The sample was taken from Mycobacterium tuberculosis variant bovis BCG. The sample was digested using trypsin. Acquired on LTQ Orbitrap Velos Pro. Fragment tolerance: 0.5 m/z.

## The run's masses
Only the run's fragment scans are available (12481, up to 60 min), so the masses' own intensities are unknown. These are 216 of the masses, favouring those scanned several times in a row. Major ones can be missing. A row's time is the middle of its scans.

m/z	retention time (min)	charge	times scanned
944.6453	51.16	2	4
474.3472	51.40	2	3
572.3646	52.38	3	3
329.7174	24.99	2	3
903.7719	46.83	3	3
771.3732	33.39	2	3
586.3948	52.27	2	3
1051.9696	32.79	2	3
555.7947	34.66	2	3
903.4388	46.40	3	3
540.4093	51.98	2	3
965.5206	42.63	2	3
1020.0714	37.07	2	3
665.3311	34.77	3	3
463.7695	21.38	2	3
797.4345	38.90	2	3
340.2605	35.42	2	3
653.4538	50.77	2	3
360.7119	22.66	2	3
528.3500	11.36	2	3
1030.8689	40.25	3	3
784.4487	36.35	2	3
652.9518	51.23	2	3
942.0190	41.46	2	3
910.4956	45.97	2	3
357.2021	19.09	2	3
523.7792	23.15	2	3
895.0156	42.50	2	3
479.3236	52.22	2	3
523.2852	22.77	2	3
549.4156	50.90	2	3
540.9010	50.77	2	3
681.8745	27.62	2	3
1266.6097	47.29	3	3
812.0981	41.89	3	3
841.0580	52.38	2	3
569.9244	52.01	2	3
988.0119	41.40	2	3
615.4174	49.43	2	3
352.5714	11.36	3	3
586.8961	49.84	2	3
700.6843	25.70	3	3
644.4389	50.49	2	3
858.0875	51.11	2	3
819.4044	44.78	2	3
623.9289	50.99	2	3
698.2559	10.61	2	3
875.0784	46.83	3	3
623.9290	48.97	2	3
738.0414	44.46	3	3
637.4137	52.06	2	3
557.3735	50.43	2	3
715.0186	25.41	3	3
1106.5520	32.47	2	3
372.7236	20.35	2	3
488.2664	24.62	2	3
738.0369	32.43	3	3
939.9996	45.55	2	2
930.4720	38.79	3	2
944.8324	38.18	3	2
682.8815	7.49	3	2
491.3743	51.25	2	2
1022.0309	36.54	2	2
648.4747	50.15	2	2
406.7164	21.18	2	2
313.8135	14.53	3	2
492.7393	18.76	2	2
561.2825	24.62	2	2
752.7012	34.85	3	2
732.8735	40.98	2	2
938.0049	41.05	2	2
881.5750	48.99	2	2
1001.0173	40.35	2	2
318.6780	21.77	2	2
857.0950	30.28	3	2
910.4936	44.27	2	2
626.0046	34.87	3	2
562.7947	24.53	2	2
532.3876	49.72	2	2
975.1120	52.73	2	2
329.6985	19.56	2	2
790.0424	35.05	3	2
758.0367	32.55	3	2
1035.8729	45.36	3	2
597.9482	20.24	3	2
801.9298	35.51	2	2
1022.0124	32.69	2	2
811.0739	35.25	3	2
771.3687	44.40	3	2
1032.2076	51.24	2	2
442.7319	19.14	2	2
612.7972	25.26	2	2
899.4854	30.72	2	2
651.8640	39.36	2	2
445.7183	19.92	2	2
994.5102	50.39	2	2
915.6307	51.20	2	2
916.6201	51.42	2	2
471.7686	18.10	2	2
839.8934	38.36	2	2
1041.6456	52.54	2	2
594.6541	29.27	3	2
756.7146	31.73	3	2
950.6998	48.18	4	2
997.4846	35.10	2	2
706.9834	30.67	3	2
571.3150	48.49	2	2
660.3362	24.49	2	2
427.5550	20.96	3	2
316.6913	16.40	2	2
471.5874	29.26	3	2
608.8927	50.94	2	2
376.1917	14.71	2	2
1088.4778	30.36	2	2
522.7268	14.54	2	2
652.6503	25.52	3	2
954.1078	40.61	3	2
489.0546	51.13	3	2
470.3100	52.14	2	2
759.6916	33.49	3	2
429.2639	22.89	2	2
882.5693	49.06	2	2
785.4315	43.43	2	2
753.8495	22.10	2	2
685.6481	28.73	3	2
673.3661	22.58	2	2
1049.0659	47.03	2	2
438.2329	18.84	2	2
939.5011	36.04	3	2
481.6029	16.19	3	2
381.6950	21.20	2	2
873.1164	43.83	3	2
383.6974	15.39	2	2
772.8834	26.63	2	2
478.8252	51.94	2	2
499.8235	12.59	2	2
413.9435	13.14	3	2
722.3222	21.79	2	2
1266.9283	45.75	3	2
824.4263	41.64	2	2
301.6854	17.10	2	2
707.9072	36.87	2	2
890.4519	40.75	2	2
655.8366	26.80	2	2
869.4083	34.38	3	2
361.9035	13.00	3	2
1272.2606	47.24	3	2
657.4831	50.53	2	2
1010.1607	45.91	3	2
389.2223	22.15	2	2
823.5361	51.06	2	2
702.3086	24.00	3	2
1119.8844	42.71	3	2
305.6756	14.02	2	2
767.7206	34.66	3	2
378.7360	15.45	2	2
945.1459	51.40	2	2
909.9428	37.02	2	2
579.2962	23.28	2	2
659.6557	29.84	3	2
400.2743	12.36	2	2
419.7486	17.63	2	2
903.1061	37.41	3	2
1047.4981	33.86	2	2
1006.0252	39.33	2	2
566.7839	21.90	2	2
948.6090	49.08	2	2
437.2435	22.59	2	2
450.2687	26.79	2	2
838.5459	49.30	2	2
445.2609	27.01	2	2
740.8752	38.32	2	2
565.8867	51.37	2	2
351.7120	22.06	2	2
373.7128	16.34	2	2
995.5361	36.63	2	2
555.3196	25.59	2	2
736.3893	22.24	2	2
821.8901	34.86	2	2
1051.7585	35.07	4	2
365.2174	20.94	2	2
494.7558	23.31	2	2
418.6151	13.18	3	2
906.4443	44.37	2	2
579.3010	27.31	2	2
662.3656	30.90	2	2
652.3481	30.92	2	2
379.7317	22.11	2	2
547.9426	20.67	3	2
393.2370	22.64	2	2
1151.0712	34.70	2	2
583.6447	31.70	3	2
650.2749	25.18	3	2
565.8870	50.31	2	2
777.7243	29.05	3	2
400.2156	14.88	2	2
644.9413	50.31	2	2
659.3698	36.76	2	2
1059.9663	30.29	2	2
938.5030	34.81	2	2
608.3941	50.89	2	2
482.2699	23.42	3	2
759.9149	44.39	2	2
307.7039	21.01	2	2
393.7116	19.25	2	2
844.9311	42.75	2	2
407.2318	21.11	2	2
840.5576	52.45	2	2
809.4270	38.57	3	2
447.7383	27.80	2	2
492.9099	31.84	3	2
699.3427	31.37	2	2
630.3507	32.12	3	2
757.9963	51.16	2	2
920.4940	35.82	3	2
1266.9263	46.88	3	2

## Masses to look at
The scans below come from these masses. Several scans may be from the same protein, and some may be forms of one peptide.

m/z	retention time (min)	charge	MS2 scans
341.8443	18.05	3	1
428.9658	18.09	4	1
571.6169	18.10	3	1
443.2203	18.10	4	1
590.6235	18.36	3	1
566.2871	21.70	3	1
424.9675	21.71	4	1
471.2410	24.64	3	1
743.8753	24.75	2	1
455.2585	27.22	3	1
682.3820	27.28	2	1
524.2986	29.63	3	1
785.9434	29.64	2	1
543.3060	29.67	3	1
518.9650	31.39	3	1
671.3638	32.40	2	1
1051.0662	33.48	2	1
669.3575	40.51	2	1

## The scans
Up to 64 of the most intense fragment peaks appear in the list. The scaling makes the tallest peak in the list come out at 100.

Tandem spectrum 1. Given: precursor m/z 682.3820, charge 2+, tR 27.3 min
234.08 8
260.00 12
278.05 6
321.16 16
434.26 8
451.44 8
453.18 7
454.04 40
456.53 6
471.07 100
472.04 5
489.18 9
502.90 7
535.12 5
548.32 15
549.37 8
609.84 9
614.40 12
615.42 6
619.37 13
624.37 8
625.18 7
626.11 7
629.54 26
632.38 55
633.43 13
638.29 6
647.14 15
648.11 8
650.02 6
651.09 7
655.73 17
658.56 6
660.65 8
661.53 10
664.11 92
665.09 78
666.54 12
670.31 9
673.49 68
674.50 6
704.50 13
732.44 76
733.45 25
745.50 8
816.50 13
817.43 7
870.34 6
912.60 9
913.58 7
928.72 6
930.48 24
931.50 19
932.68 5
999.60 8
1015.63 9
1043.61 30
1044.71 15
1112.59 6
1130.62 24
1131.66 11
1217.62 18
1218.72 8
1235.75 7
Call: IYRDALPTLSSK
Reliability: secure
From: Galactofuranosyltransferase GlfT2 (glfT2, O53585)
Peak assignments:
234.08 8 y2+
260.00 12 ?
278.05 6 ?
321.16 16 y3+
434.26 8 y4+
451.44 8 ?
453.18 7 ?
454.04 40 ?
456.53 6 ?
471.07 100 ?
472.04 5 ?
489.18 9 ?
502.90 7 ?
535.12 5 ?
548.32 15 b4+
549.37 8 ?
609.84 9 ?
614.40 12 y6-H2O+
615.42 6 ?
619.37 13 b5+
624.37 8 ?
625.18 7 ?
626.11 7 ?
629.54 26 ?
632.38 55 y6+
633.43 13 y6+ isotope
638.29 6 ?
647.14 15 ?
648.11 8 ?
650.02 6 ?
651.09 7 ?
655.73 17 ?
658.56 6 ?
660.65 8 ?
661.53 10 ?
664.11 92 ?
665.09 78 ?
666.54 12 ?
670.31 9 ?
673.49 68 prec-H2O++
674.50 6 ?
704.50 13 ?
732.44 76 b6+
733.45 25 b6+ isotope
745.50 8 y7+
816.50 13 y8+
817.43 7 y8+ isotope
870.34 6 ?
912.60 9 b8-H2O+
913.58 7 ?
928.72 6 ?
930.48 24 b8+
931.50 19 y9+
932.68 5 y9+ isotope
999.60 8 ?
1015.63 9 a9+
1043.61 30 b9+
1044.71 15 b9+ isotope
1112.59 6 b10-H2O+
1130.62 24 b10+
1131.66 11 b10+ isotope
1217.62 18 b11+
1218.72 8 b11+ isotope
1235.75 7 ?

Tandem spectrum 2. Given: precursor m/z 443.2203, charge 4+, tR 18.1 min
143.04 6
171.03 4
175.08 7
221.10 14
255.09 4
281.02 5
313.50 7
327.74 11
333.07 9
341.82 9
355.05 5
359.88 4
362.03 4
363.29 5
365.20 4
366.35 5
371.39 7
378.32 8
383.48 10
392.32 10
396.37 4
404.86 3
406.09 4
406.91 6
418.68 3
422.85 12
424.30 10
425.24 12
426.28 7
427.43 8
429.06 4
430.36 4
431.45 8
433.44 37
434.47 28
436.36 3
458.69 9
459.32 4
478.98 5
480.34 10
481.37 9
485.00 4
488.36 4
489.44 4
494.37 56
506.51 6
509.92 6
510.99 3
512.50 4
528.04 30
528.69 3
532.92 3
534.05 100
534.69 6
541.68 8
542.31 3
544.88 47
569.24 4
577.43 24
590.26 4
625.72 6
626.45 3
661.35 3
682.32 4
Call: GIM(ox)HNLTAANPQH(cam)HR
Reliability: outside chance
Alternative assignments: GIM(ox)HNLTAANPQHH(cam)R [outside chance]
The site of the modification is ambiguous.
From: Galactofuranosyltransferase GlfT2 (glfT2, O53585), if the peptide is right
Peak assignments (first sequence):
143.04 6 ?
171.03 4 b2+
175.08 7 y1+
221.10 14 ?
255.09 4 ?
281.02 5 ?
313.50 7 ?
327.74 11 ?
333.07 9 ?
341.82 9 b6++
355.05 5 ?
359.88 4 ?
362.03 4 ?
363.29 5 ?
365.20 4 ?
366.35 5 ?
371.39 7 ?
378.32 8 ?
383.48 10 ?
392.32 10 b7++
396.37 4 ?
404.86 3 ?
406.09 4 ?
406.91 6 ?
418.68 3 ?
422.85 12 ?
424.30 10 ?
425.24 12 ?
426.28 7 ?
427.43 8 ?
429.06 4 ?
430.36 4 ?
431.45 8 ?
433.44 37 y11-H2O+++
434.47 28 ?
436.36 3 ?
458.69 9 y7++
459.32 4 ?
478.98 5 ?
480.34 10 ?
481.37 9 ?
485.00 4 ?
488.36 4 ?
489.44 4 ?
494.37 56 y8++
506.51 6 ?
509.92 6 ?
510.99 3 ?
512.50 4 ?
528.04 30 ?
528.69 3 ?
532.92 3 ?
534.05 100 y13+++
534.69 6 ?
541.68 8 ?
542.31 3 ?
544.88 47 y9++
569.24 4 b5+
577.43 24 ?
590.26 4 ?
625.72 6 ?
626.45 3 ?
661.35 3 ?
682.32 4 b6+

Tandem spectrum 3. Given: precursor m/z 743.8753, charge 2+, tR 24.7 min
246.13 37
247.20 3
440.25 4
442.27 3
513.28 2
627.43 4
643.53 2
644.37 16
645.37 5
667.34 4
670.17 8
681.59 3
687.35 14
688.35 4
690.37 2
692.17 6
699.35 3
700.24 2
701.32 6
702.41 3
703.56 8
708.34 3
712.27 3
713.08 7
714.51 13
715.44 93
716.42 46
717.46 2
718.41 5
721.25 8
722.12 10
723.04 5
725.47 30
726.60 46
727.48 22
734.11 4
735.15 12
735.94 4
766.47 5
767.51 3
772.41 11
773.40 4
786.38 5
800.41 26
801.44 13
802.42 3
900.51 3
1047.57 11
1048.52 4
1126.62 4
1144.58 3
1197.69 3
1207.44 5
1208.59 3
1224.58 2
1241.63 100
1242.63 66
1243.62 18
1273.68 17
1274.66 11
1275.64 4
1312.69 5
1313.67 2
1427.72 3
Call: (cam)-RPEFNVPTQDAR
Reliability: favoured
From: Galactofuranosyltransferase GlfT2 (glfT2, O53585), if the peptide is right
Peak assignments:
246.13 37 y2+
247.20 3 ?
440.25 4 b3+
442.27 3 ?
513.28 2 ?
627.43 4 ?
643.53 2 ?
644.37 16 ?
645.37 5 ?
667.34 4 ?
670.17 8 ?
681.59 3 ?
687.35 14 y6+
688.35 4 y6+ isotope
690.37 2 ?
692.17 6 ?
699.35 3 ?
700.24 2 ?
701.32 6 b5+
702.41 3 b5+ isotope
703.56 8 ?
708.34 3 ?
712.27 3 ?
713.08 7 ?
714.51 13 ?
715.44 93 ?
716.42 46 ?
717.46 2 ?
718.41 5 ?
721.25 8 ?
722.12 10 ?
723.04 5 ?
725.47 30 ?
726.60 46 ?
727.48 22 ?
734.11 4 ?
735.15 12 prec-H2O++
735.94 4 ?
766.47 5 ?
767.51 3 ?
772.41 11 a6+
773.40 4 ?
786.38 5 y7+
800.41 26 b6+
801.44 13 b6+ isotope
802.42 3 ?
900.51 3 y8+
1047.57 11 y9+
1048.52 4 y9+ isotope
1126.62 4 b9+
1144.58 3 ?
1197.69 3 ?
1207.44 5 ?
1208.59 3 ?
1224.58 2 b10-NH3+
1241.63 100 b10+
1242.63 66 b10+ isotope
1243.62 18 ?
1273.68 17 y11+
1274.66 11 y11+ isotope
1275.64 4 ?
1312.69 5 b11+
1313.67 2 b11+ isotope
1427.72 3 ?

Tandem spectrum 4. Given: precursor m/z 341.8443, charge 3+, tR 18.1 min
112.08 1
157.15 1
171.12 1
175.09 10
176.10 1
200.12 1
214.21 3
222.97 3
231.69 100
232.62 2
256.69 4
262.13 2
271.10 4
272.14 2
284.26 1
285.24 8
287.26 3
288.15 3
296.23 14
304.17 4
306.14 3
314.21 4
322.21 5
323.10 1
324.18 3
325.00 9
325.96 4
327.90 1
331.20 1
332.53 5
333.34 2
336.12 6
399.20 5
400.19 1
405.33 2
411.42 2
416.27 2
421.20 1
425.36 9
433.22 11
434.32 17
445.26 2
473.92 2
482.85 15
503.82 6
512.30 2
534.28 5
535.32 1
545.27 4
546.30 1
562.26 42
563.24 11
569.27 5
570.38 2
Call: RFEEMRR
Reliability: secure
From: Galactofuranosyltransferase GlfT2 (glfT2, O53585)
Peak assignments:
112.08 1 ?
157.15 1 ?
171.12 1 ?
175.09 10 y1+
176.10 1 ?
200.12 1 ?
214.21 3 ?
222.97 3 ?
231.69 100 y3++
232.62 2 ?
256.69 4 ?
262.13 2 ?
271.10 4 ?
272.14 2 ?
284.26 1 ?
285.24 8 ?
287.26 3 ?
288.15 3 ?
296.23 14 y4++
304.17 4 b2+
306.14 3 ?
314.21 4 y2-NH3+
322.21 5 ?
323.10 1 ?
324.18 3 ?
325.00 9 ?
325.96 4 ?
327.90 1 ?
331.20 1 ?
332.53 5 ?
333.34 2 ?
336.12 6 ?
399.20 5 ?
400.19 1 ?
405.33 2 ?
411.42 2 ?
416.27 2 ?
421.20 1 ?
425.36 9 b6++ or y6-H2O++
433.22 11 b3+
434.32 17 y6++
445.26 2 y3-NH3+
473.92 2 ?
482.85 15 ?
503.82 6 ?
512.30 2 ?
534.28 5 ?
535.32 1 ?
545.27 4 ?
546.30 1 ?
562.26 42 b4+
563.24 11 b4+ isotope
569.27 5 ?
570.38 2 ?

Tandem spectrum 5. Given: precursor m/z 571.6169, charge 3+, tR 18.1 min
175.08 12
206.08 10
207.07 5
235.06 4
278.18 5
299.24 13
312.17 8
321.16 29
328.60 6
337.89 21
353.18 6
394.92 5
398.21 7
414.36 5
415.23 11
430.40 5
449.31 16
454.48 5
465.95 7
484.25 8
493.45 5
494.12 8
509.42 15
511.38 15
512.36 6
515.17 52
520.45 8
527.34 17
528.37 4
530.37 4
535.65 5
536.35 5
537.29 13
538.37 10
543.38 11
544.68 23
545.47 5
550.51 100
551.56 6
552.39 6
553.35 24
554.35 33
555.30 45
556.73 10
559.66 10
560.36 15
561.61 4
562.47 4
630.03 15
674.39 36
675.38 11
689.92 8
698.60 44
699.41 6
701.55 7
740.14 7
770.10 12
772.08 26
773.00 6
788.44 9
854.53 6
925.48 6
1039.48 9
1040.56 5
Call: GIM(ox)HNLTAANPQHHR
Reliability: secure
From: Galactofuranosyltransferase GlfT2 (glfT2, O53585)
Peak assignments:
175.08 12 y1+
206.08 10 ?
207.07 5 ?
235.06 4 ?
278.18 5 ?
299.24 13 ?
312.17 8 y2+
321.16 29 ?
328.60 6 ?
337.89 21 y5++
353.18 6 ?
394.92 5 y6++
398.21 7 ?
414.36 5 ?
415.23 11 ?
430.40 5 y7++
449.31 16 y3+
454.48 5 ?
465.95 7 ?
484.25 8 ?
493.45 5 ?
494.12 8 ?
509.42 15 ?
511.38 15 b10-H2O++
512.36 6 ?
515.17 52 y13+++
520.45 8 b10++
527.34 17 ?
528.37 4 ?
530.37 4 ?
535.65 5 ?
536.35 5 ?
537.29 13 ?
538.37 10 ?
543.38 11 ?
544.68 23 ?
545.47 5 ?
550.51 100 ?
551.56 6 ?
552.39 6 ?
553.35 24 ?
554.35 33 ?
555.30 45 ?
556.73 10 ?
559.66 10 ?
560.36 15 ?
561.61 4 ?
562.47 4 ?
630.03 15 y11++
674.39 36 y5+
675.38 11 y5+ isotope
689.92 8 ?
698.60 44 y12++
699.41 6 ?
701.55 7 b13++
740.14 7 ?
770.10 12 b14++
772.08 26 y13++
773.00 6 ?
788.44 9 y6+
854.53 6 b8+
925.48 6 b9+
1039.48 9 b10+
1040.56 5 b10+ isotope

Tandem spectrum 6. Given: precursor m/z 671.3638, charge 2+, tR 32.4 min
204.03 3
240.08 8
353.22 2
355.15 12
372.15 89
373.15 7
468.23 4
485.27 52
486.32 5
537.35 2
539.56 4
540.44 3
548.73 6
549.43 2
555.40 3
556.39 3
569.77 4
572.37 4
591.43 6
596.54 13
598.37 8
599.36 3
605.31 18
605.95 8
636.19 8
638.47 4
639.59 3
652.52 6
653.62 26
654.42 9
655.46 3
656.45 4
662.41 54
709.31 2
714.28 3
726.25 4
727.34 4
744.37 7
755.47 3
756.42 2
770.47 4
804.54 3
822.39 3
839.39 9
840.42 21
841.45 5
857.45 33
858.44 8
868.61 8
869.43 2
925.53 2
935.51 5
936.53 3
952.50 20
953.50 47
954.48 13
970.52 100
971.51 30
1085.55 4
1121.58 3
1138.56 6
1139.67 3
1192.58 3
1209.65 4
Call: QKWETALLPAAN
Reliability: secure
From: Galactofuranosyltransferase GlfT2 (glfT2, O53585)
Peak assignments:
204.03 3 y2+
240.08 8 b2-NH3+
353.22 2 ?
355.15 12 y4-NH3+
372.15 89 y4+
373.15 7 y4+ isotope
468.23 4 y5-NH3+
485.27 52 y5+
486.32 5 y5+ isotope
537.35 2 ?
539.56 4 ?
540.44 3 ?
548.73 6 ?
549.43 2 ?
555.40 3 b4-NH3+
556.39 3 ?
569.77 4 ?
572.37 4 b4+
591.43 6 ?
596.54 13 b11-H2O++
598.37 8 y6+
599.36 3 y6+ isotope
605.31 18 b11++
605.95 8 ?
636.19 8 ?
638.47 4 ?
639.59 3 ?
652.52 6 ?
653.62 26 ?
654.42 9 ?
655.46 3 ?
656.45 4 ?
662.41 54 prec-H2O++
709.31 2 ?
714.28 3 ?
726.25 4 ?
727.34 4 b6-NH3+
744.37 7 b6+
755.47 3 ?
756.42 2 ?
770.47 4 y8+
804.54 3 ?
822.39 3 ?
839.39 9 b7-H2O+
840.42 21 b7-NH3+
841.45 5 b7-NH3+ isotope
857.45 33 b7+
858.44 8 b7+ isotope
868.61 8 ?
869.43 2 ?
925.53 2 ?
935.51 5 ?
936.53 3 ?
952.50 20 b8-H2O+
953.50 47 b8-NH3+
954.48 13 b8-NH3+ isotope
970.52 100 b8+
971.51 30 b8+ isotope
1085.55 4 y10+
1121.58 3 b10-NH3+
1138.56 6 b10+
1139.67 3 b10+ isotope
1192.58 3 b11-NH3+
1209.65 4 b11+

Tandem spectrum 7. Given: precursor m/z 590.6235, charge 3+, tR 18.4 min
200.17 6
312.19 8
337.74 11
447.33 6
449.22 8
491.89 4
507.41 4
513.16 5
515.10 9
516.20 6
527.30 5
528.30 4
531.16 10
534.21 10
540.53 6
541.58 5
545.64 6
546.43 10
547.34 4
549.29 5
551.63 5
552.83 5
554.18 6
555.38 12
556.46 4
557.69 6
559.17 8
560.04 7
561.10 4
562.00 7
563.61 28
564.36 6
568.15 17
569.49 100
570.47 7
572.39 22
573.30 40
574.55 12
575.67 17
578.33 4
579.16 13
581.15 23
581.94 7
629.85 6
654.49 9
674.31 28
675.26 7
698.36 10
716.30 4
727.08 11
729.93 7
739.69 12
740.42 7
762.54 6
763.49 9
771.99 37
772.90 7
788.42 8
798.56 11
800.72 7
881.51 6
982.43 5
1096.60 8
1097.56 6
Against scan 5, this peptide measures about 57.02 Da heavier. Recurring here: that scan's y3+, y5+, y5++, y6+, y11++, y12++, y13++ and y13+++. Shifted by that mass, divided by the ion's charge: that scan's b9+ to 982.43, b10+ to 1096.60, b13++ to 729.93, b14++ to 798.56.
Call: (cam)-GIM(ox)HNLTAANPQHHR
Reliability: uncertain
Alternative assignments: GIM(ox)H(cam)NLTAANPQHHR [outside chance]
The site of the modification is ambiguous.
From: Galactofuranosyltransferase GlfT2 (glfT2, O53585), if the peptide is right
Peak assignments (first sequence):
200.17 6 a2+
312.19 8 y2+
337.74 11 y5++
447.33 6 ?
449.22 8 y3+
491.89 4 b9++
507.41 4 ?
513.16 5 ?
515.10 9 y13+++
516.20 6 ?
527.30 5 ?
528.30 4 ?
531.16 10 ?
534.21 10 ?
540.53 6 ?
541.58 5 ?
545.64 6 ?
546.43 10 ?
547.34 4 ?
549.29 5 ?
551.63 5 ?
552.83 5 ?
554.18 6 ?
555.38 12 ?
556.46 4 ?
557.69 6 ?
559.17 8 ?
560.04 7 ?
561.10 4 ?
562.00 7 ?
563.61 28 ?
564.36 6 ?
568.15 17 ?
569.49 100 ?
570.47 7 ?
572.39 22 ?
573.30 40 y10++
574.55 12 ?
575.67 17 ?
578.33 4 ?
579.16 13 ?
581.15 23 ?
581.94 7 ?
629.85 6 y11++
654.49 9 ?
674.31 28 y5+
675.26 7 y5+ isotope
698.36 10 y12++
716.30 4 ?
727.08 11 ?
729.93 7 b13++
739.69 12 ?
740.42 7 ?
762.54 6 ?
763.49 9 ?
771.99 37 y13++
772.90 7 ?
788.42 8 y6+
798.56 11 b14++
800.72 7 ?
881.51 6 ?
982.43 5 b9+
1096.60 8 b10+
1097.56 6 b10+ isotope

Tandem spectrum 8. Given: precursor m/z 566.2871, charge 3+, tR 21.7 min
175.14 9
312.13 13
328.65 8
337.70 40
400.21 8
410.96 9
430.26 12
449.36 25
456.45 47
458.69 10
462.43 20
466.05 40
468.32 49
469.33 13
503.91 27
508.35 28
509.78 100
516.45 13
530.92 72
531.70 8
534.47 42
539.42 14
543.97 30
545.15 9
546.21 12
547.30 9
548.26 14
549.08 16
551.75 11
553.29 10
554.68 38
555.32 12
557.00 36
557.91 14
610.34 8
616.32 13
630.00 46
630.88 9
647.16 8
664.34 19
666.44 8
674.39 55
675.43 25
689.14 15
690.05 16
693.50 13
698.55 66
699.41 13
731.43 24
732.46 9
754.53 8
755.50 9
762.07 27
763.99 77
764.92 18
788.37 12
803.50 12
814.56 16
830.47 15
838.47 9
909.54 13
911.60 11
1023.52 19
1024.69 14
Relative to scan 5, this peptide measures about 15.99 Da lighter. Recurring here: scan 5's y2+, y3+, y5+, y5++, y6+, y7++, y11++ and y12++. Shifted by that mass, divided by the ion's charge: scan 5's b8+ to 838.47, b9+ to 909.54, b10+ to 1023.52, b13++ to 693.50, b14++ to 762.07.
Call: GIMHNLTAANPQHHR
Reliability: secure
From: Galactofuranosyltransferase GlfT2 (glfT2, O53585)
Peak assignments:
175.14 9 y1+
312.13 13 y2+
328.65 8 ?
337.70 40 y5++
400.21 8 ?
410.96 9 ?
430.26 12 y7++
449.36 25 y3+
456.45 47 ?
458.69 10 ?
462.43 20 ?
466.05 40 y8++ or y12+++
468.32 49 ?
469.33 13 ?
503.91 27 ?
508.35 28 ?
509.78 100 y13+++
516.45 13 y9++
530.92 72 ?
531.70 8 ?
534.47 42 ?
539.42 14 ?
543.97 30 ?
545.15 9 ?
546.21 12 ?
547.30 9 ?
548.26 14 ?
549.08 16 ?
551.75 11 ?
553.29 10 b5+
554.68 38 ?
555.32 12 ?
557.00 36 ?
557.91 14 ?
610.34 8 ?
616.32 13 ?
630.00 46 y11++
630.88 9 ?
647.16 8 ?
664.34 19 ?
666.44 8 b6+
674.39 55 y5+
675.43 25 y5+ isotope
689.14 15 ?
690.05 16 ?
693.50 13 b13++
698.55 66 y12++
699.41 13 ?
731.43 24 ?
732.46 9 ?
754.53 8 ?
755.50 9 ?
762.07 27 b14++
763.99 77 y13++
764.92 18 ?
788.37 12 y6+
803.50 12 ?
814.56 16 ?
830.47 15 ?
838.47 9 b8+
909.54 13 b9+
911.60 11 ?
1023.52 19 b10+
1024.69 14 b10+ isotope

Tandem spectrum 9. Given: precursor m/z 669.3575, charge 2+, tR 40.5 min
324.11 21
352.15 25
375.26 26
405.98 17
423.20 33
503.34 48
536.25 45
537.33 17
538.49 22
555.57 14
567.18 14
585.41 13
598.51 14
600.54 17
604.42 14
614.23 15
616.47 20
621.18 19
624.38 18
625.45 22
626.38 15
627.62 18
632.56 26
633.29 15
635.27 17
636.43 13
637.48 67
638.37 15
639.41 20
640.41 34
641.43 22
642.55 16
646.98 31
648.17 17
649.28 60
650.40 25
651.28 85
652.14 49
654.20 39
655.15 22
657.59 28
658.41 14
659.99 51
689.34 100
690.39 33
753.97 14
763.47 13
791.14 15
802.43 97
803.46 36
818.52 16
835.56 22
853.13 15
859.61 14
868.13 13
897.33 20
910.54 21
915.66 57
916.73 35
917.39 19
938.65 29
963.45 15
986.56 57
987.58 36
Call: (cam)-M(ox)FALLWQSLR
Reliability: probable
From: Galactofuranosyltransferase GlfT2 (glfT2, O53585)
Peak assignments:
324.11 21 a2+
352.15 25 b2+
375.26 26 y3+
405.98 17 ?
423.20 33 b3+
503.34 48 y4+
536.25 45 b4+
537.33 17 b4+ isotope
538.49 22 ?
555.57 14 ?
567.18 14 ?
585.41 13 ?
598.51 14 ?
600.54 17 ?
604.42 14 ?
614.23 15 ?
616.47 20 ?
621.18 19 ?
624.38 18 ?
625.45 22 ?
626.38 15 ?
627.62 18 ?
632.56 26 ?
633.29 15 ?
635.27 17 ?
636.43 13 ?
637.48 67 ?
638.37 15 ?
639.41 20 ?
640.41 34 ?
641.43 22 ?
642.55 16 ?
646.98 31 ?
648.17 17 ?
649.28 60 b5+
650.40 25 b5+ isotope
651.28 85 ?
652.14 49 ?
654.20 39 ?
655.15 22 ?
657.59 28 ?
658.41 14 ?
659.99 51 ?
689.34 100 y5+
690.39 33 y5+ isotope
753.97 14 ?
763.47 13 ?
791.14 15 ?
802.43 97 y6+
803.46 36 y6+ isotope
818.52 16 ?
835.56 22 b6+
853.13 15 ?
859.61 14 ?
868.13 13 ?
897.33 20 ?
910.54 21 ?
915.66 57 y7+
916.73 35 y7+ isotope
917.39 19 ?
938.65 29 ?
963.45 15 b7+
986.56 57 y8+
987.58 36 y8+ isotope

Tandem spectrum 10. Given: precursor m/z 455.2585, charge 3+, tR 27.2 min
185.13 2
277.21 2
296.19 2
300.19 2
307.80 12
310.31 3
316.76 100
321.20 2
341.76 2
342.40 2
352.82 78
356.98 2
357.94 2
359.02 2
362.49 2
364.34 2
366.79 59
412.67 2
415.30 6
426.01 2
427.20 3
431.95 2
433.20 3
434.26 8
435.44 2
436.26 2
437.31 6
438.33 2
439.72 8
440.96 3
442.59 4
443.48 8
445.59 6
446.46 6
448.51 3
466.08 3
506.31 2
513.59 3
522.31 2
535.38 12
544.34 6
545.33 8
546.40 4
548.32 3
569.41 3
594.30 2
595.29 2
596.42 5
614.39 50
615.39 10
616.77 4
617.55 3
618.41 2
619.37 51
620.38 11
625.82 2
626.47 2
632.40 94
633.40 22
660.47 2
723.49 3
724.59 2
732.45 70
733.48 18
Same neutral mass as scan 1, at another charge and at about the same time. Recurring here: scan 1's b4+, b5+, b6+, y4+ and y6+.
Call: IYRDALPTLSSK
Reliability: secure
From: Galactofuranosyltransferase GlfT2 (glfT2, O53585)
Peak assignments:
185.13 2 ?
277.21 2 b2+
296.19 2 ?
300.19 2 ?
307.80 12 y6-H2O++
310.31 3 ?
316.76 100 y6++
321.20 2 ?
341.76 2 ?
342.40 2 ?
352.82 78 ?
356.98 2 ?
357.94 2 ?
359.02 2 ?
362.49 2 ?
364.34 2 ?
366.79 59 b6++
412.67 2 ?
415.30 6 ?
426.01 2 ?
427.20 3 ?
431.95 2 ?
433.20 3 b3+
434.26 8 y4+
435.44 2 y4+ isotope
436.26 2 ?
437.31 6 ?
438.33 2 ?
439.72 8 ?
440.96 3 ?
442.59 4 ?
443.48 8 ?
445.59 6 ?
446.46 6 ?
448.51 3 ?
466.08 3 ?
506.31 2 ?
513.59 3 ?
522.31 2 b9++
535.38 12 y5+
544.34 6 y10++
545.33 8 ?
546.40 4 ?
548.32 3 b4+
569.41 3 ?
594.30 2 ?
595.29 2 ?
596.42 5 ?
614.39 50 ?
615.39 10 ?
616.77 4 ?
617.55 3 ?
618.41 2 ?
619.37 51 b5+
620.38 11 b5+ isotope
625.82 2 ?
626.47 2 ?
632.40 94 y6+
633.40 22 y6+ isotope
660.47 2 ?
723.49 3 ?
724.59 2 ?
732.45 70 b6+
733.48 18 b6+ isotope

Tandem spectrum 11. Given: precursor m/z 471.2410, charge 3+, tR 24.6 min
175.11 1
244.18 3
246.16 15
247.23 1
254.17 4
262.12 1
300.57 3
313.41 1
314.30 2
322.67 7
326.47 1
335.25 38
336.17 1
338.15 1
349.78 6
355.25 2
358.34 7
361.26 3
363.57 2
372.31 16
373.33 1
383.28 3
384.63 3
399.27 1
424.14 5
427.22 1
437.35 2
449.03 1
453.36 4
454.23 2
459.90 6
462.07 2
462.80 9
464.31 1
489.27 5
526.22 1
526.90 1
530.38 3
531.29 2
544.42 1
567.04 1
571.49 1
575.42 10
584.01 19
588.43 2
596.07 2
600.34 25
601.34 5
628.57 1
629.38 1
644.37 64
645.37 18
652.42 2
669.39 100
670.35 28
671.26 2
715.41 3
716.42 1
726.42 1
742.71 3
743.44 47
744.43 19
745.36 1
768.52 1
Call: RPEFNVPT(-h2o)QDAR
Reliability: probable
From: Galactofuranosyltransferase GlfT2 (glfT2, O53585)
Peak assignments:
175.11 1 ?
244.18 3 ?
246.16 15 y2+
247.23 1 ?
254.17 4 b2+
262.12 1 ?
300.57 3 ?
313.41 1 ?
314.30 2 ?
322.67 7 b5++
326.47 1 ?
335.25 38 y6++
336.17 1 ?
338.15 1 ?
349.78 6 ?
355.25 2 a3+
358.34 7 ?
361.26 3 y3+
363.57 2 ?
372.31 16 b6++
373.33 1 ?
383.28 3 b3+
384.63 3 ?
399.27 1 ?
424.14 5 ?
427.22 1 ?
437.35 2 ?
449.03 1 ?
453.36 4 b8-H2O++
454.23 2 ?
459.90 6 ?
462.07 2 ?
462.80 9 ?
464.31 1 ?
489.27 5 y4+
526.22 1 ?
526.90 1 ?
530.38 3 b4+
531.29 2 ?
544.42 1 ?
567.04 1 ?
571.49 1 ?
575.42 10 ?
584.01 19 b10++
588.43 2 ?
596.07 2 ?
600.34 25 ?
601.34 5 ?
628.57 1 ?
629.38 1 ?
644.37 64 b5+
645.37 18 b5+ isotope
652.42 2 ?
669.39 100 y6+
670.35 28 y6+ isotope
671.26 2 ?
715.41 3 ?
716.42 1 ?
726.42 1 ?
742.71 3 ?
743.44 47 b6+
744.43 19 b6+ isotope
745.36 1 ?
768.52 1 ?

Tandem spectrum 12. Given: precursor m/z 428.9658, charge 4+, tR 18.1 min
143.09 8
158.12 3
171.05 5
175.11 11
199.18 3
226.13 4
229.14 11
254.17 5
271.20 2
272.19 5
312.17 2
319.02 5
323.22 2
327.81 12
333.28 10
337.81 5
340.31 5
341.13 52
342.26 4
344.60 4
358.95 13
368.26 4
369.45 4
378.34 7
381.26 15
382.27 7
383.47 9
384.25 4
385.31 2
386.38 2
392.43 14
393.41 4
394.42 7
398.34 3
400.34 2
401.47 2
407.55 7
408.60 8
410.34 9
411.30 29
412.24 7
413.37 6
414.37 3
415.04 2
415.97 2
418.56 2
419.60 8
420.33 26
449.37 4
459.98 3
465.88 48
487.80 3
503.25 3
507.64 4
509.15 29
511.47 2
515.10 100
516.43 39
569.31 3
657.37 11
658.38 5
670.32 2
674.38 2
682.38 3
The same neutral mass as scan 5, in a different charge state and at about the same time. The peaks in common include that scan's y1+, y2+, y3+, y5+ and y13+++.
Call: GIM(ox)HNLTAANPQHHR
Reliability: secure
From: Galactofuranosyltransferase GlfT2 (glfT2, O53585)
Peak assignments:
143.09 8 a2+
158.12 3 ?
171.05 5 b2+
175.11 11 y1+
199.18 3 ?
226.13 4 ?
229.14 11 ?
254.17 5 ?
271.20 2 ?
272.19 5 ?
312.17 2 y2+
319.02 5 ?
323.22 2 ?
327.81 12 ?
333.28 10 ?
337.81 5 ?
340.31 5 ?
341.13 52 ?
342.26 4 ?
344.60 4 ?
358.95 13 ?
368.26 4 ?
369.45 4 ?
378.34 7 ?
381.26 15 ?
382.27 7 ?
383.47 9 b7-H2O++
384.25 4 ?
385.31 2 ?
386.38 2 ?
392.43 14 b7++
393.41 4 ?
394.42 7 ?
398.34 3 ?
400.34 2 ?
401.47 2 ?
407.55 7 ?
408.60 8 ?
410.34 9 ?
411.30 29 ?
412.24 7 ?
413.37 6 ?
414.37 3 ?
415.04 2 ?
415.97 2 ?
418.56 2 ?
419.60 8 ?
420.33 26 y11+++
449.37 4 y3+
459.98 3 ?
465.88 48 y8++
487.80 3 ?
503.25 3 ?
507.64 4 ?
509.15 29 ?
511.47 2 ?
515.10 100 y13+++
516.43 39 y9++
569.31 3 b5+
657.37 11 y5-NH3+
658.38 5 y5-NH3+ isotope
670.32 2 ?
674.38 2 y5+
682.38 3 b6+

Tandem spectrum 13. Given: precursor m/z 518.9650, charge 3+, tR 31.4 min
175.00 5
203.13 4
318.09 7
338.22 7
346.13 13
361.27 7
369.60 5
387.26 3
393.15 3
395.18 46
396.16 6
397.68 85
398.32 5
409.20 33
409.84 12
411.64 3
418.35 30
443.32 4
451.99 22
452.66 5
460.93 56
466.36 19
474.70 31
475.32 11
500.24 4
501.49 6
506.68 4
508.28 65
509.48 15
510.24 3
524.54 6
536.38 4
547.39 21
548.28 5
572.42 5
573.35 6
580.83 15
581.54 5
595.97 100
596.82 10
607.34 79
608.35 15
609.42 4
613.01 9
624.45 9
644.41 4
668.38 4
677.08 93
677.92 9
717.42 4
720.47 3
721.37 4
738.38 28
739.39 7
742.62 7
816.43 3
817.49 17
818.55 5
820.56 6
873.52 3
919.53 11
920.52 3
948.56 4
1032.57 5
Call: AMKPPVNPLVIGYR
Reliability: secure
From: Galactofuranosyltransferase GlfT2 (glfT2, O53585)
Peak assignments:
175.00 5 ?
203.13 4 b2+
318.09 7 ?
338.22 7 y2+
346.13 13 ?
361.27 7 ?
369.60 5 b7++
387.26 3 ?
393.15 3 ?
395.18 46 y3+
396.16 6 y3+ isotope
397.68 85 ?
398.32 5 ?
409.20 33 y7++
409.84 12 ?
411.64 3 ?
418.35 30 b8++
443.32 4 ?
451.99 22 y12+++
452.66 5 ?
460.93 56 ?
466.36 19 ?
474.70 31 b9++
475.32 11 ?
500.24 4 ?
501.49 6 ?
506.68 4 ?
508.28 65 y4+
509.48 15 ?
510.24 3 ?
524.54 6 b10++
536.38 4 ?
547.39 21 ?
548.28 5 ?
572.42 5 ?
573.35 6 ?
580.83 15 b11++
581.54 5 ?
595.97 100 ?
596.82 10 ?
607.34 79 y5+
608.35 15 y5+ isotope
609.42 4 ?
613.01 9 y11++
624.45 9 b6+
644.41 4 ?
668.38 4 ?
677.08 93 y12++
677.92 9 ?
717.42 4 ?
720.47 3 y6+
721.37 4 b7-NH3+
738.38 28 b7+
739.39 7 b7+ isotope
742.62 7 y13++
816.43 3 ?
817.49 17 y7+
818.55 5 y7+ isotope
820.56 6 ?
873.52 3 ?
919.53 11 ?
920.52 3 ?
948.56 4 b9+
1032.57 5 ?

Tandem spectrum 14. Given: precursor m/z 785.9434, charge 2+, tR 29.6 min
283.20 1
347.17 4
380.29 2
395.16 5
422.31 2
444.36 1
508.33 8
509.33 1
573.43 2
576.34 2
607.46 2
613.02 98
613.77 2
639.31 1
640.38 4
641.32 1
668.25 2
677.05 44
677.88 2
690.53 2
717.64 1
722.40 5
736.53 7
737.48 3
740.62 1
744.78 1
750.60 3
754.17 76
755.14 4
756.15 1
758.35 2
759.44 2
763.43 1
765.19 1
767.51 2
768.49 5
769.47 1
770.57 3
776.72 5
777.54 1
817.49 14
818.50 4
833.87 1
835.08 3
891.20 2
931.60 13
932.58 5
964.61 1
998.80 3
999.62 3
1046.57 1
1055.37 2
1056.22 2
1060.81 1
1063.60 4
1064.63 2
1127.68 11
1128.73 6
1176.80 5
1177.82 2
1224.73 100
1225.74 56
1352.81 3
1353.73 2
Against scan 13, this peptide measures about 16.00 Da heavier. The peaks in common include scan 13's y3+, y4+, y7+, y11++ and y12++. Moved by the same mass, divided by the ion's charge: that scan's b6+ to 640.38, y13++ to 750.60.
Call: AM(ox)KPPVNPLVIGYR
Reliability: secure
From: Galactofuranosyltransferase GlfT2 (glfT2, O53585)
Peak assignments:
283.20 1 ?
347.17 4 b3+
380.29 2 ?
395.16 5 y3+
422.31 2 ?
444.36 1 ?
508.33 8 y4+
509.33 1 y4+ isotope
573.43 2 ?
576.34 2 ?
607.46 2 ?
613.02 98 y11++
613.77 2 ?
639.31 1 ?
640.38 4 b6+
641.32 1 b6+ isotope
668.25 2 ?
677.05 44 y12++
677.88 2 ?
690.53 2 ?
717.64 1 ?
722.40 5 ?
736.53 7 b7-H2O+
737.48 3 ?
740.62 1 ?
744.78 1 ?
750.60 3 y13++
754.17 76 ?
755.14 4 ?
756.15 1 ?
758.35 2 ?
759.44 2 ?
763.43 1 ?
765.19 1 ?
767.51 2 ?
768.49 5 ?
769.47 1 ?
770.57 3 ?
776.72 5 ?
777.54 1 ?
817.49 14 y7+
818.50 4 y7+ isotope
833.87 1 ?
835.08 3 ?
891.20 2 ?
931.60 13 y8+
932.58 5 y8+ isotope
964.61 1 ?
998.80 3 ?
999.62 3 ?
1046.57 1 ?
1055.37 2 ?
1056.22 2 ?
1060.81 1 ?
1063.60 4 b10+
1064.63 2 b10+ isotope
1127.68 11 y10+
1128.73 6 y10+ isotope
1176.80 5 b11+
1177.82 2 b11+ isotope
1224.73 100 y11+
1225.74 56 y11+ isotope
1352.81 3 y12+
1353.73 2 y12+ isotope

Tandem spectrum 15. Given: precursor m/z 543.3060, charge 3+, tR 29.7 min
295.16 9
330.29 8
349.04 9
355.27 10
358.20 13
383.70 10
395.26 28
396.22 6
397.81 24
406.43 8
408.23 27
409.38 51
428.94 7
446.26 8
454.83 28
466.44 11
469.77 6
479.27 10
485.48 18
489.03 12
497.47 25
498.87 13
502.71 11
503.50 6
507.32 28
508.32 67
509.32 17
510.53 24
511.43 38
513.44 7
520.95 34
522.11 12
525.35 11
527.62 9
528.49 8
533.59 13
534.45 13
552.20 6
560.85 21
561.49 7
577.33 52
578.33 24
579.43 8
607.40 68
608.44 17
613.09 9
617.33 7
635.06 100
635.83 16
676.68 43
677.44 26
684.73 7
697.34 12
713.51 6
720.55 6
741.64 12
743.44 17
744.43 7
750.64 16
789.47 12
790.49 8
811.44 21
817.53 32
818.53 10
Compared with scan 14, the neutral mass is about 57.02 Da heavier. Shared peaks include scan 14's y3+, y4+, y7+, y11++, y12++ and y13++. Moved by the same mass: scan 14's b6+ to 697.34.
Call: (cam)-AM(ox)KPPVNPLVIGYR
Reliability: favoured
Alternative assignments: AM(ox)K(cam)PPVNPLVIGYR [outside chance]
The site of the modification is ambiguous.
From: Galactofuranosyltransferase GlfT2 (glfT2, O53585), if the peptide is right
Peak assignments (first sequence):
295.16 9 ?
330.29 8 ?
349.04 9 ?
355.27 10 ?
358.20 13 ?
383.70 10 ?
395.26 28 y3+
396.22 6 y3+ isotope
397.81 24 ?
406.43 8 b7++
408.23 27 ?
409.38 51 y7++
428.94 7 ?
446.26 8 ?
454.83 28 b8++
466.44 11 y8++
469.77 6 ?
479.27 10 ?
485.48 18 ?
489.03 12 ?
497.47 25 ?
498.87 13 ?
502.71 11 ?
503.50 6 ?
507.32 28 ?
508.32 67 y4+
509.32 17 y4+ isotope
510.53 24 ?
511.43 38 b9++
513.44 7 ?
520.95 34 ?
522.11 12 ?
525.35 11 ?
527.62 9 ?
528.49 8 ?
533.59 13 ?
534.45 13 ?
552.20 6 ?
560.85 21 b10++
561.49 7 ?
577.33 52 ?
578.33 24 ?
579.43 8 ?
607.40 68 y5+
608.44 17 y5+ isotope
613.09 9 y11++
617.33 7 b11++
635.06 100 ?
635.83 16 ?
676.68 43 y12++
677.44 26 ?
684.73 7 ?
697.34 12 b6+
713.51 6 ?
720.55 6 y6+
741.64 12 ?
743.44 17 ?
744.43 7 ?
750.64 16 y13++
789.47 12 ?
790.49 8 ?
811.44 21 b7+
817.53 32 y7+
818.53 10 y7+ isotope

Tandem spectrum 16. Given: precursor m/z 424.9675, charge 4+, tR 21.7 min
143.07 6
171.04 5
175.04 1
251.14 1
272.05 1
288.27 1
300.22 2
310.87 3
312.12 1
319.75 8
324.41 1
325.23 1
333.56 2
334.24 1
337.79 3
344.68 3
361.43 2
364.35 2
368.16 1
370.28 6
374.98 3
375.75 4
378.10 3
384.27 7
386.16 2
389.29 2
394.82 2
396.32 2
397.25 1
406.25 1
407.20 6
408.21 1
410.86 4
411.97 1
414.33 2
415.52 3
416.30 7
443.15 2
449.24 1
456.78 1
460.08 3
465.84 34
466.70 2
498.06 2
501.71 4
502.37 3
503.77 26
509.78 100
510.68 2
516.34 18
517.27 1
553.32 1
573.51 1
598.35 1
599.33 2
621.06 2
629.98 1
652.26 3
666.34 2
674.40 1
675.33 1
Compared with scan 12, the neutral mass is about 15.99 Da lighter. Shared peaks include scan 12's b2+, y8++ and y9++. Shifted by that mass, divided by the ion's charge: that scan's b7++ to 384.27, y13+++ to 509.78.
Call: GIMHNLTAANPQHHR
Reliability: secure
From: Galactofuranosyltransferase GlfT2 (glfT2, O53585)
Peak assignments:
143.07 6 a2+
171.04 5 b2+
175.04 1 ?
251.14 1 ?
272.05 1 ?
288.27 1 ?
300.22 2 ?
310.87 3 ?
312.12 1 ?
319.75 8 ?
324.41 1 ?
325.23 1 ?
333.56 2 ?
334.24 1 ?
337.79 3 ?
344.68 3 ?
361.43 2 ?
364.35 2 ?
368.16 1 ?
370.28 6 ?
374.98 3 ?
375.75 4 ?
378.10 3 ?
384.27 7 b7++
386.16 2 ?
389.29 2 ?
394.82 2 ?
396.32 2 ?
397.25 1 ?
406.25 1 ?
407.20 6 ?
408.21 1 ?
410.86 4 ?
411.97 1 ?
414.33 2 ?
415.52 3 ?
416.30 7 ?
443.15 2 ?
449.24 1 ?
456.78 1 ?
460.08 3 ?
465.84 34 y8++
466.70 2 ?
498.06 2 ?
501.71 4 ?
502.37 3 ?
503.77 26 ?
509.78 100 y13+++
510.68 2 ?
516.34 18 y9++
517.27 1 ?
553.32 1 ?
573.51 1 ?
598.35 1 ?
599.33 2 ?
621.06 2 ?
629.98 1 ?
652.26 3 ?
666.34 2 ?
674.40 1 ?
675.33 1 ?

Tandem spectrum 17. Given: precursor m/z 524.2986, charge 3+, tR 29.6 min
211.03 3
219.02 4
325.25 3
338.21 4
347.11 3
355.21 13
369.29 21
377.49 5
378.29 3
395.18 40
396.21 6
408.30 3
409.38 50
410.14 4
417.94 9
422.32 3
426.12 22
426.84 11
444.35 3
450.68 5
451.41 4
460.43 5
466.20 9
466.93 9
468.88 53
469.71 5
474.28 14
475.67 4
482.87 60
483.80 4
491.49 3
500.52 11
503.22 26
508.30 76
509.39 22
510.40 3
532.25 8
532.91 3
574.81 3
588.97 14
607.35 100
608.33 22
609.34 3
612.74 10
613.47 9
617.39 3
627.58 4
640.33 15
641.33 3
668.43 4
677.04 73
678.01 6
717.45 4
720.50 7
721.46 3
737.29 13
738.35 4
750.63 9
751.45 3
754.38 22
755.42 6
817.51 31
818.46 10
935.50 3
Same neutral mass as scan 14, at another charge and at about the same time. Shared peaks include scan 14's b3+, b6+, y3+, y4+, y7+, y11++, y12++ and y13++.
Call: AM(ox)KPPVNPLVIGYR
Reliability: secure
From: Galactofuranosyltransferase GlfT2 (glfT2, O53585)
Peak assignments:
211.03 3 ?
219.02 4 b2+
325.25 3 ?
338.21 4 y2+
347.11 3 b3+
355.21 13 ?
369.29 21 ?
377.49 5 ?
378.29 3 ?
395.18 40 y3+
396.21 6 y3+ isotope
408.30 3 ?
409.38 50 y7++
410.14 4 ?
417.94 9 ?
422.32 3 ?
426.12 22 b8++ or b4-H2O+
426.84 11 ?
444.35 3 b4+
450.68 5 ?
451.41 4 ?
460.43 5 ?
466.20 9 y8++
466.93 9 ?
468.88 53 ?
469.71 5 ?
474.28 14 ?
475.67 4 ?
482.87 60 b9++
483.80 4 ?
491.49 3 ?
500.52 11 ?
503.22 26 ?
508.30 76 y4+
509.39 22 y4+ isotope
510.40 3 ?
532.25 8 b10++
532.91 3 ?
574.81 3 ?
588.97 14 b11++
607.35 100 y5+
608.33 22 y5+ isotope
609.34 3 ?
612.74 10 y11++
613.47 9 ?
617.39 3 b12++
627.58 4 ?
640.33 15 b6+
641.33 3 b6+ isotope
668.43 4 ?
677.04 73 y12++
678.01 6 ?
717.45 4 ?
720.50 7 y6+
721.46 3 y6+ isotope
737.29 13 ?
738.35 4 ?
750.63 9 y13++
751.45 3 ?
754.38 22 b7+
755.42 6 b7+ isotope
817.51 31 y7+
818.46 10 y7+ isotope
935.50 3 ?

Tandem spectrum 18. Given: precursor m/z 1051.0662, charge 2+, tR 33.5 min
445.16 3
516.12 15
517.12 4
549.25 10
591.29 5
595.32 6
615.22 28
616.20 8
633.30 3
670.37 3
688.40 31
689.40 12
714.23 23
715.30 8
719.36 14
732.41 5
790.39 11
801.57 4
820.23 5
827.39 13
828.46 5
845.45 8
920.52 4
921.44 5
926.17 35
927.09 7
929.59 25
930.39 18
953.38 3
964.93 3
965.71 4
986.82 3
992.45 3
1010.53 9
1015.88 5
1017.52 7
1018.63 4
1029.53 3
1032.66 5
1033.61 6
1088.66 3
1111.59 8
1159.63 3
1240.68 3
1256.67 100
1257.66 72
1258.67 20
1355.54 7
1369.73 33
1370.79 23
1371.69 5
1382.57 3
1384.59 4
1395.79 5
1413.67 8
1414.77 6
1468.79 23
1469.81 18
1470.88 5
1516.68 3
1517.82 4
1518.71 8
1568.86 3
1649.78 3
Call: SYPDAVVLPAASELPPPLHK
Reliability: secure
From: Galactofuranosyltransferase GlfT2 (glfT2, O53585)
Peak assignments:
445.16 3 b4-H2O+
516.12 15 b5-H2O+
517.12 4 ?
549.25 10 ?
591.29 5 y5+
595.32 6 ?
615.22 28 b6-H2O+
616.20 8 ?
633.30 3 b6+
670.37 3 y6-H2O+
688.40 31 y6+
689.40 12 y6+ isotope
714.23 23 b7-H2O+
715.30 8 b7-H2O+ isotope
719.36 14 ?
732.41 5 b7+
790.39 11 ?
801.57 4 y7+
820.23 5 ?
827.39 13 b8-H2O+
828.46 5 b8-H2O+ isotope
845.45 8 b8+
920.52 4 ?
921.44 5 ?
926.17 35 y18++
927.09 7 ?
929.59 25 ?
930.39 18 ?
953.38 3 ?
964.93 3 ?
965.71 4 ?
986.82 3 ?
992.45 3 ?
1010.53 9 ?
1015.88 5 ?
1017.52 7 y9+
1018.63 4 y9+ isotope
1029.53 3 ?
1032.66 5 ?
1033.61 6 ?
1088.66 3 y10+
1111.59 8 ?
1159.63 3 y11+
1240.68 3 ?
1256.67 100 y12+
1257.66 72 y12+ isotope
1258.67 20 ?
1355.54 7 ?
1369.73 33 y13+
1370.79 23 y13+ isotope
1371.69 5 ?
1382.57 3 ?
1384.59 4 ?
1395.79 5 b14-H2O+
1413.67 8 b14+
1414.77 6 b14+ isotope
1468.79 23 y14+
1469.81 18 y14+ isotope
1470.88 5 ?
1516.68 3 ?
1517.82 4 ?
1518.71 8 ?
1568.86 3 ?
1649.78 3 ?

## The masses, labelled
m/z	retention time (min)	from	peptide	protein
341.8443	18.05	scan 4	RFEEMRR	glfT2
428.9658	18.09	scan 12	GIM(ox)HNLTAANPQHHR	glfT2
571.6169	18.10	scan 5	GIM(ox)HNLTAANPQHHR	glfT2
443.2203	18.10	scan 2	GIM(ox)HNLTAANPQH(cam)HR (only a guess)	glfT2, if the peptide is right
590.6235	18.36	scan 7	(cam)-GIM(ox)HNLTAANPQHHR (uncertain)	glfT2, if the peptide is right
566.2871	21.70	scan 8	GIMHNLTAANPQHHR	glfT2
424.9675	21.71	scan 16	GIMHNLTAANPQHHR	glfT2
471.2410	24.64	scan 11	RPEFNVPT(-h2o)QDAR	glfT2
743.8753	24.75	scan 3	(cam)-RPEFNVPTQDAR (uncertain)	glfT2, if the peptide is right
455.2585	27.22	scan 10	IYRDALPTLSSK	glfT2
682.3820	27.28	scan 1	IYRDALPTLSSK	glfT2
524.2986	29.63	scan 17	AM(ox)KPPVNPLVIGYR	glfT2
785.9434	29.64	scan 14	AM(ox)KPPVNPLVIGYR	glfT2
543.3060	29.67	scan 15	(cam)-AM(ox)KPPVNPLVIGYR (uncertain)	glfT2, if the peptide is right
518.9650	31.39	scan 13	AMKPPVNPLVIGYR	glfT2
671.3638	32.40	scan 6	QKWETALLPAAN	glfT2
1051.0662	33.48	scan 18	SYPDAVVLPAASELPPPLHK	glfT2
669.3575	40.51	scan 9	(cam)-M(ox)FALLWQSLR	glfT2

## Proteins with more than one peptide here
- Scans 1, 4, 5, 6, 8, 9, 10, 11, 12, 13, 14, 16, 17 and 18: 8 peptides of Galactofuranosyltransferase GlfT2 (glfT2, O53585). These scans cover residues 489-508, 511-524, 528-554, 584-593 and 601-631 of its 637 residues. Scans 2, 3, 7 and 15 may belong here too.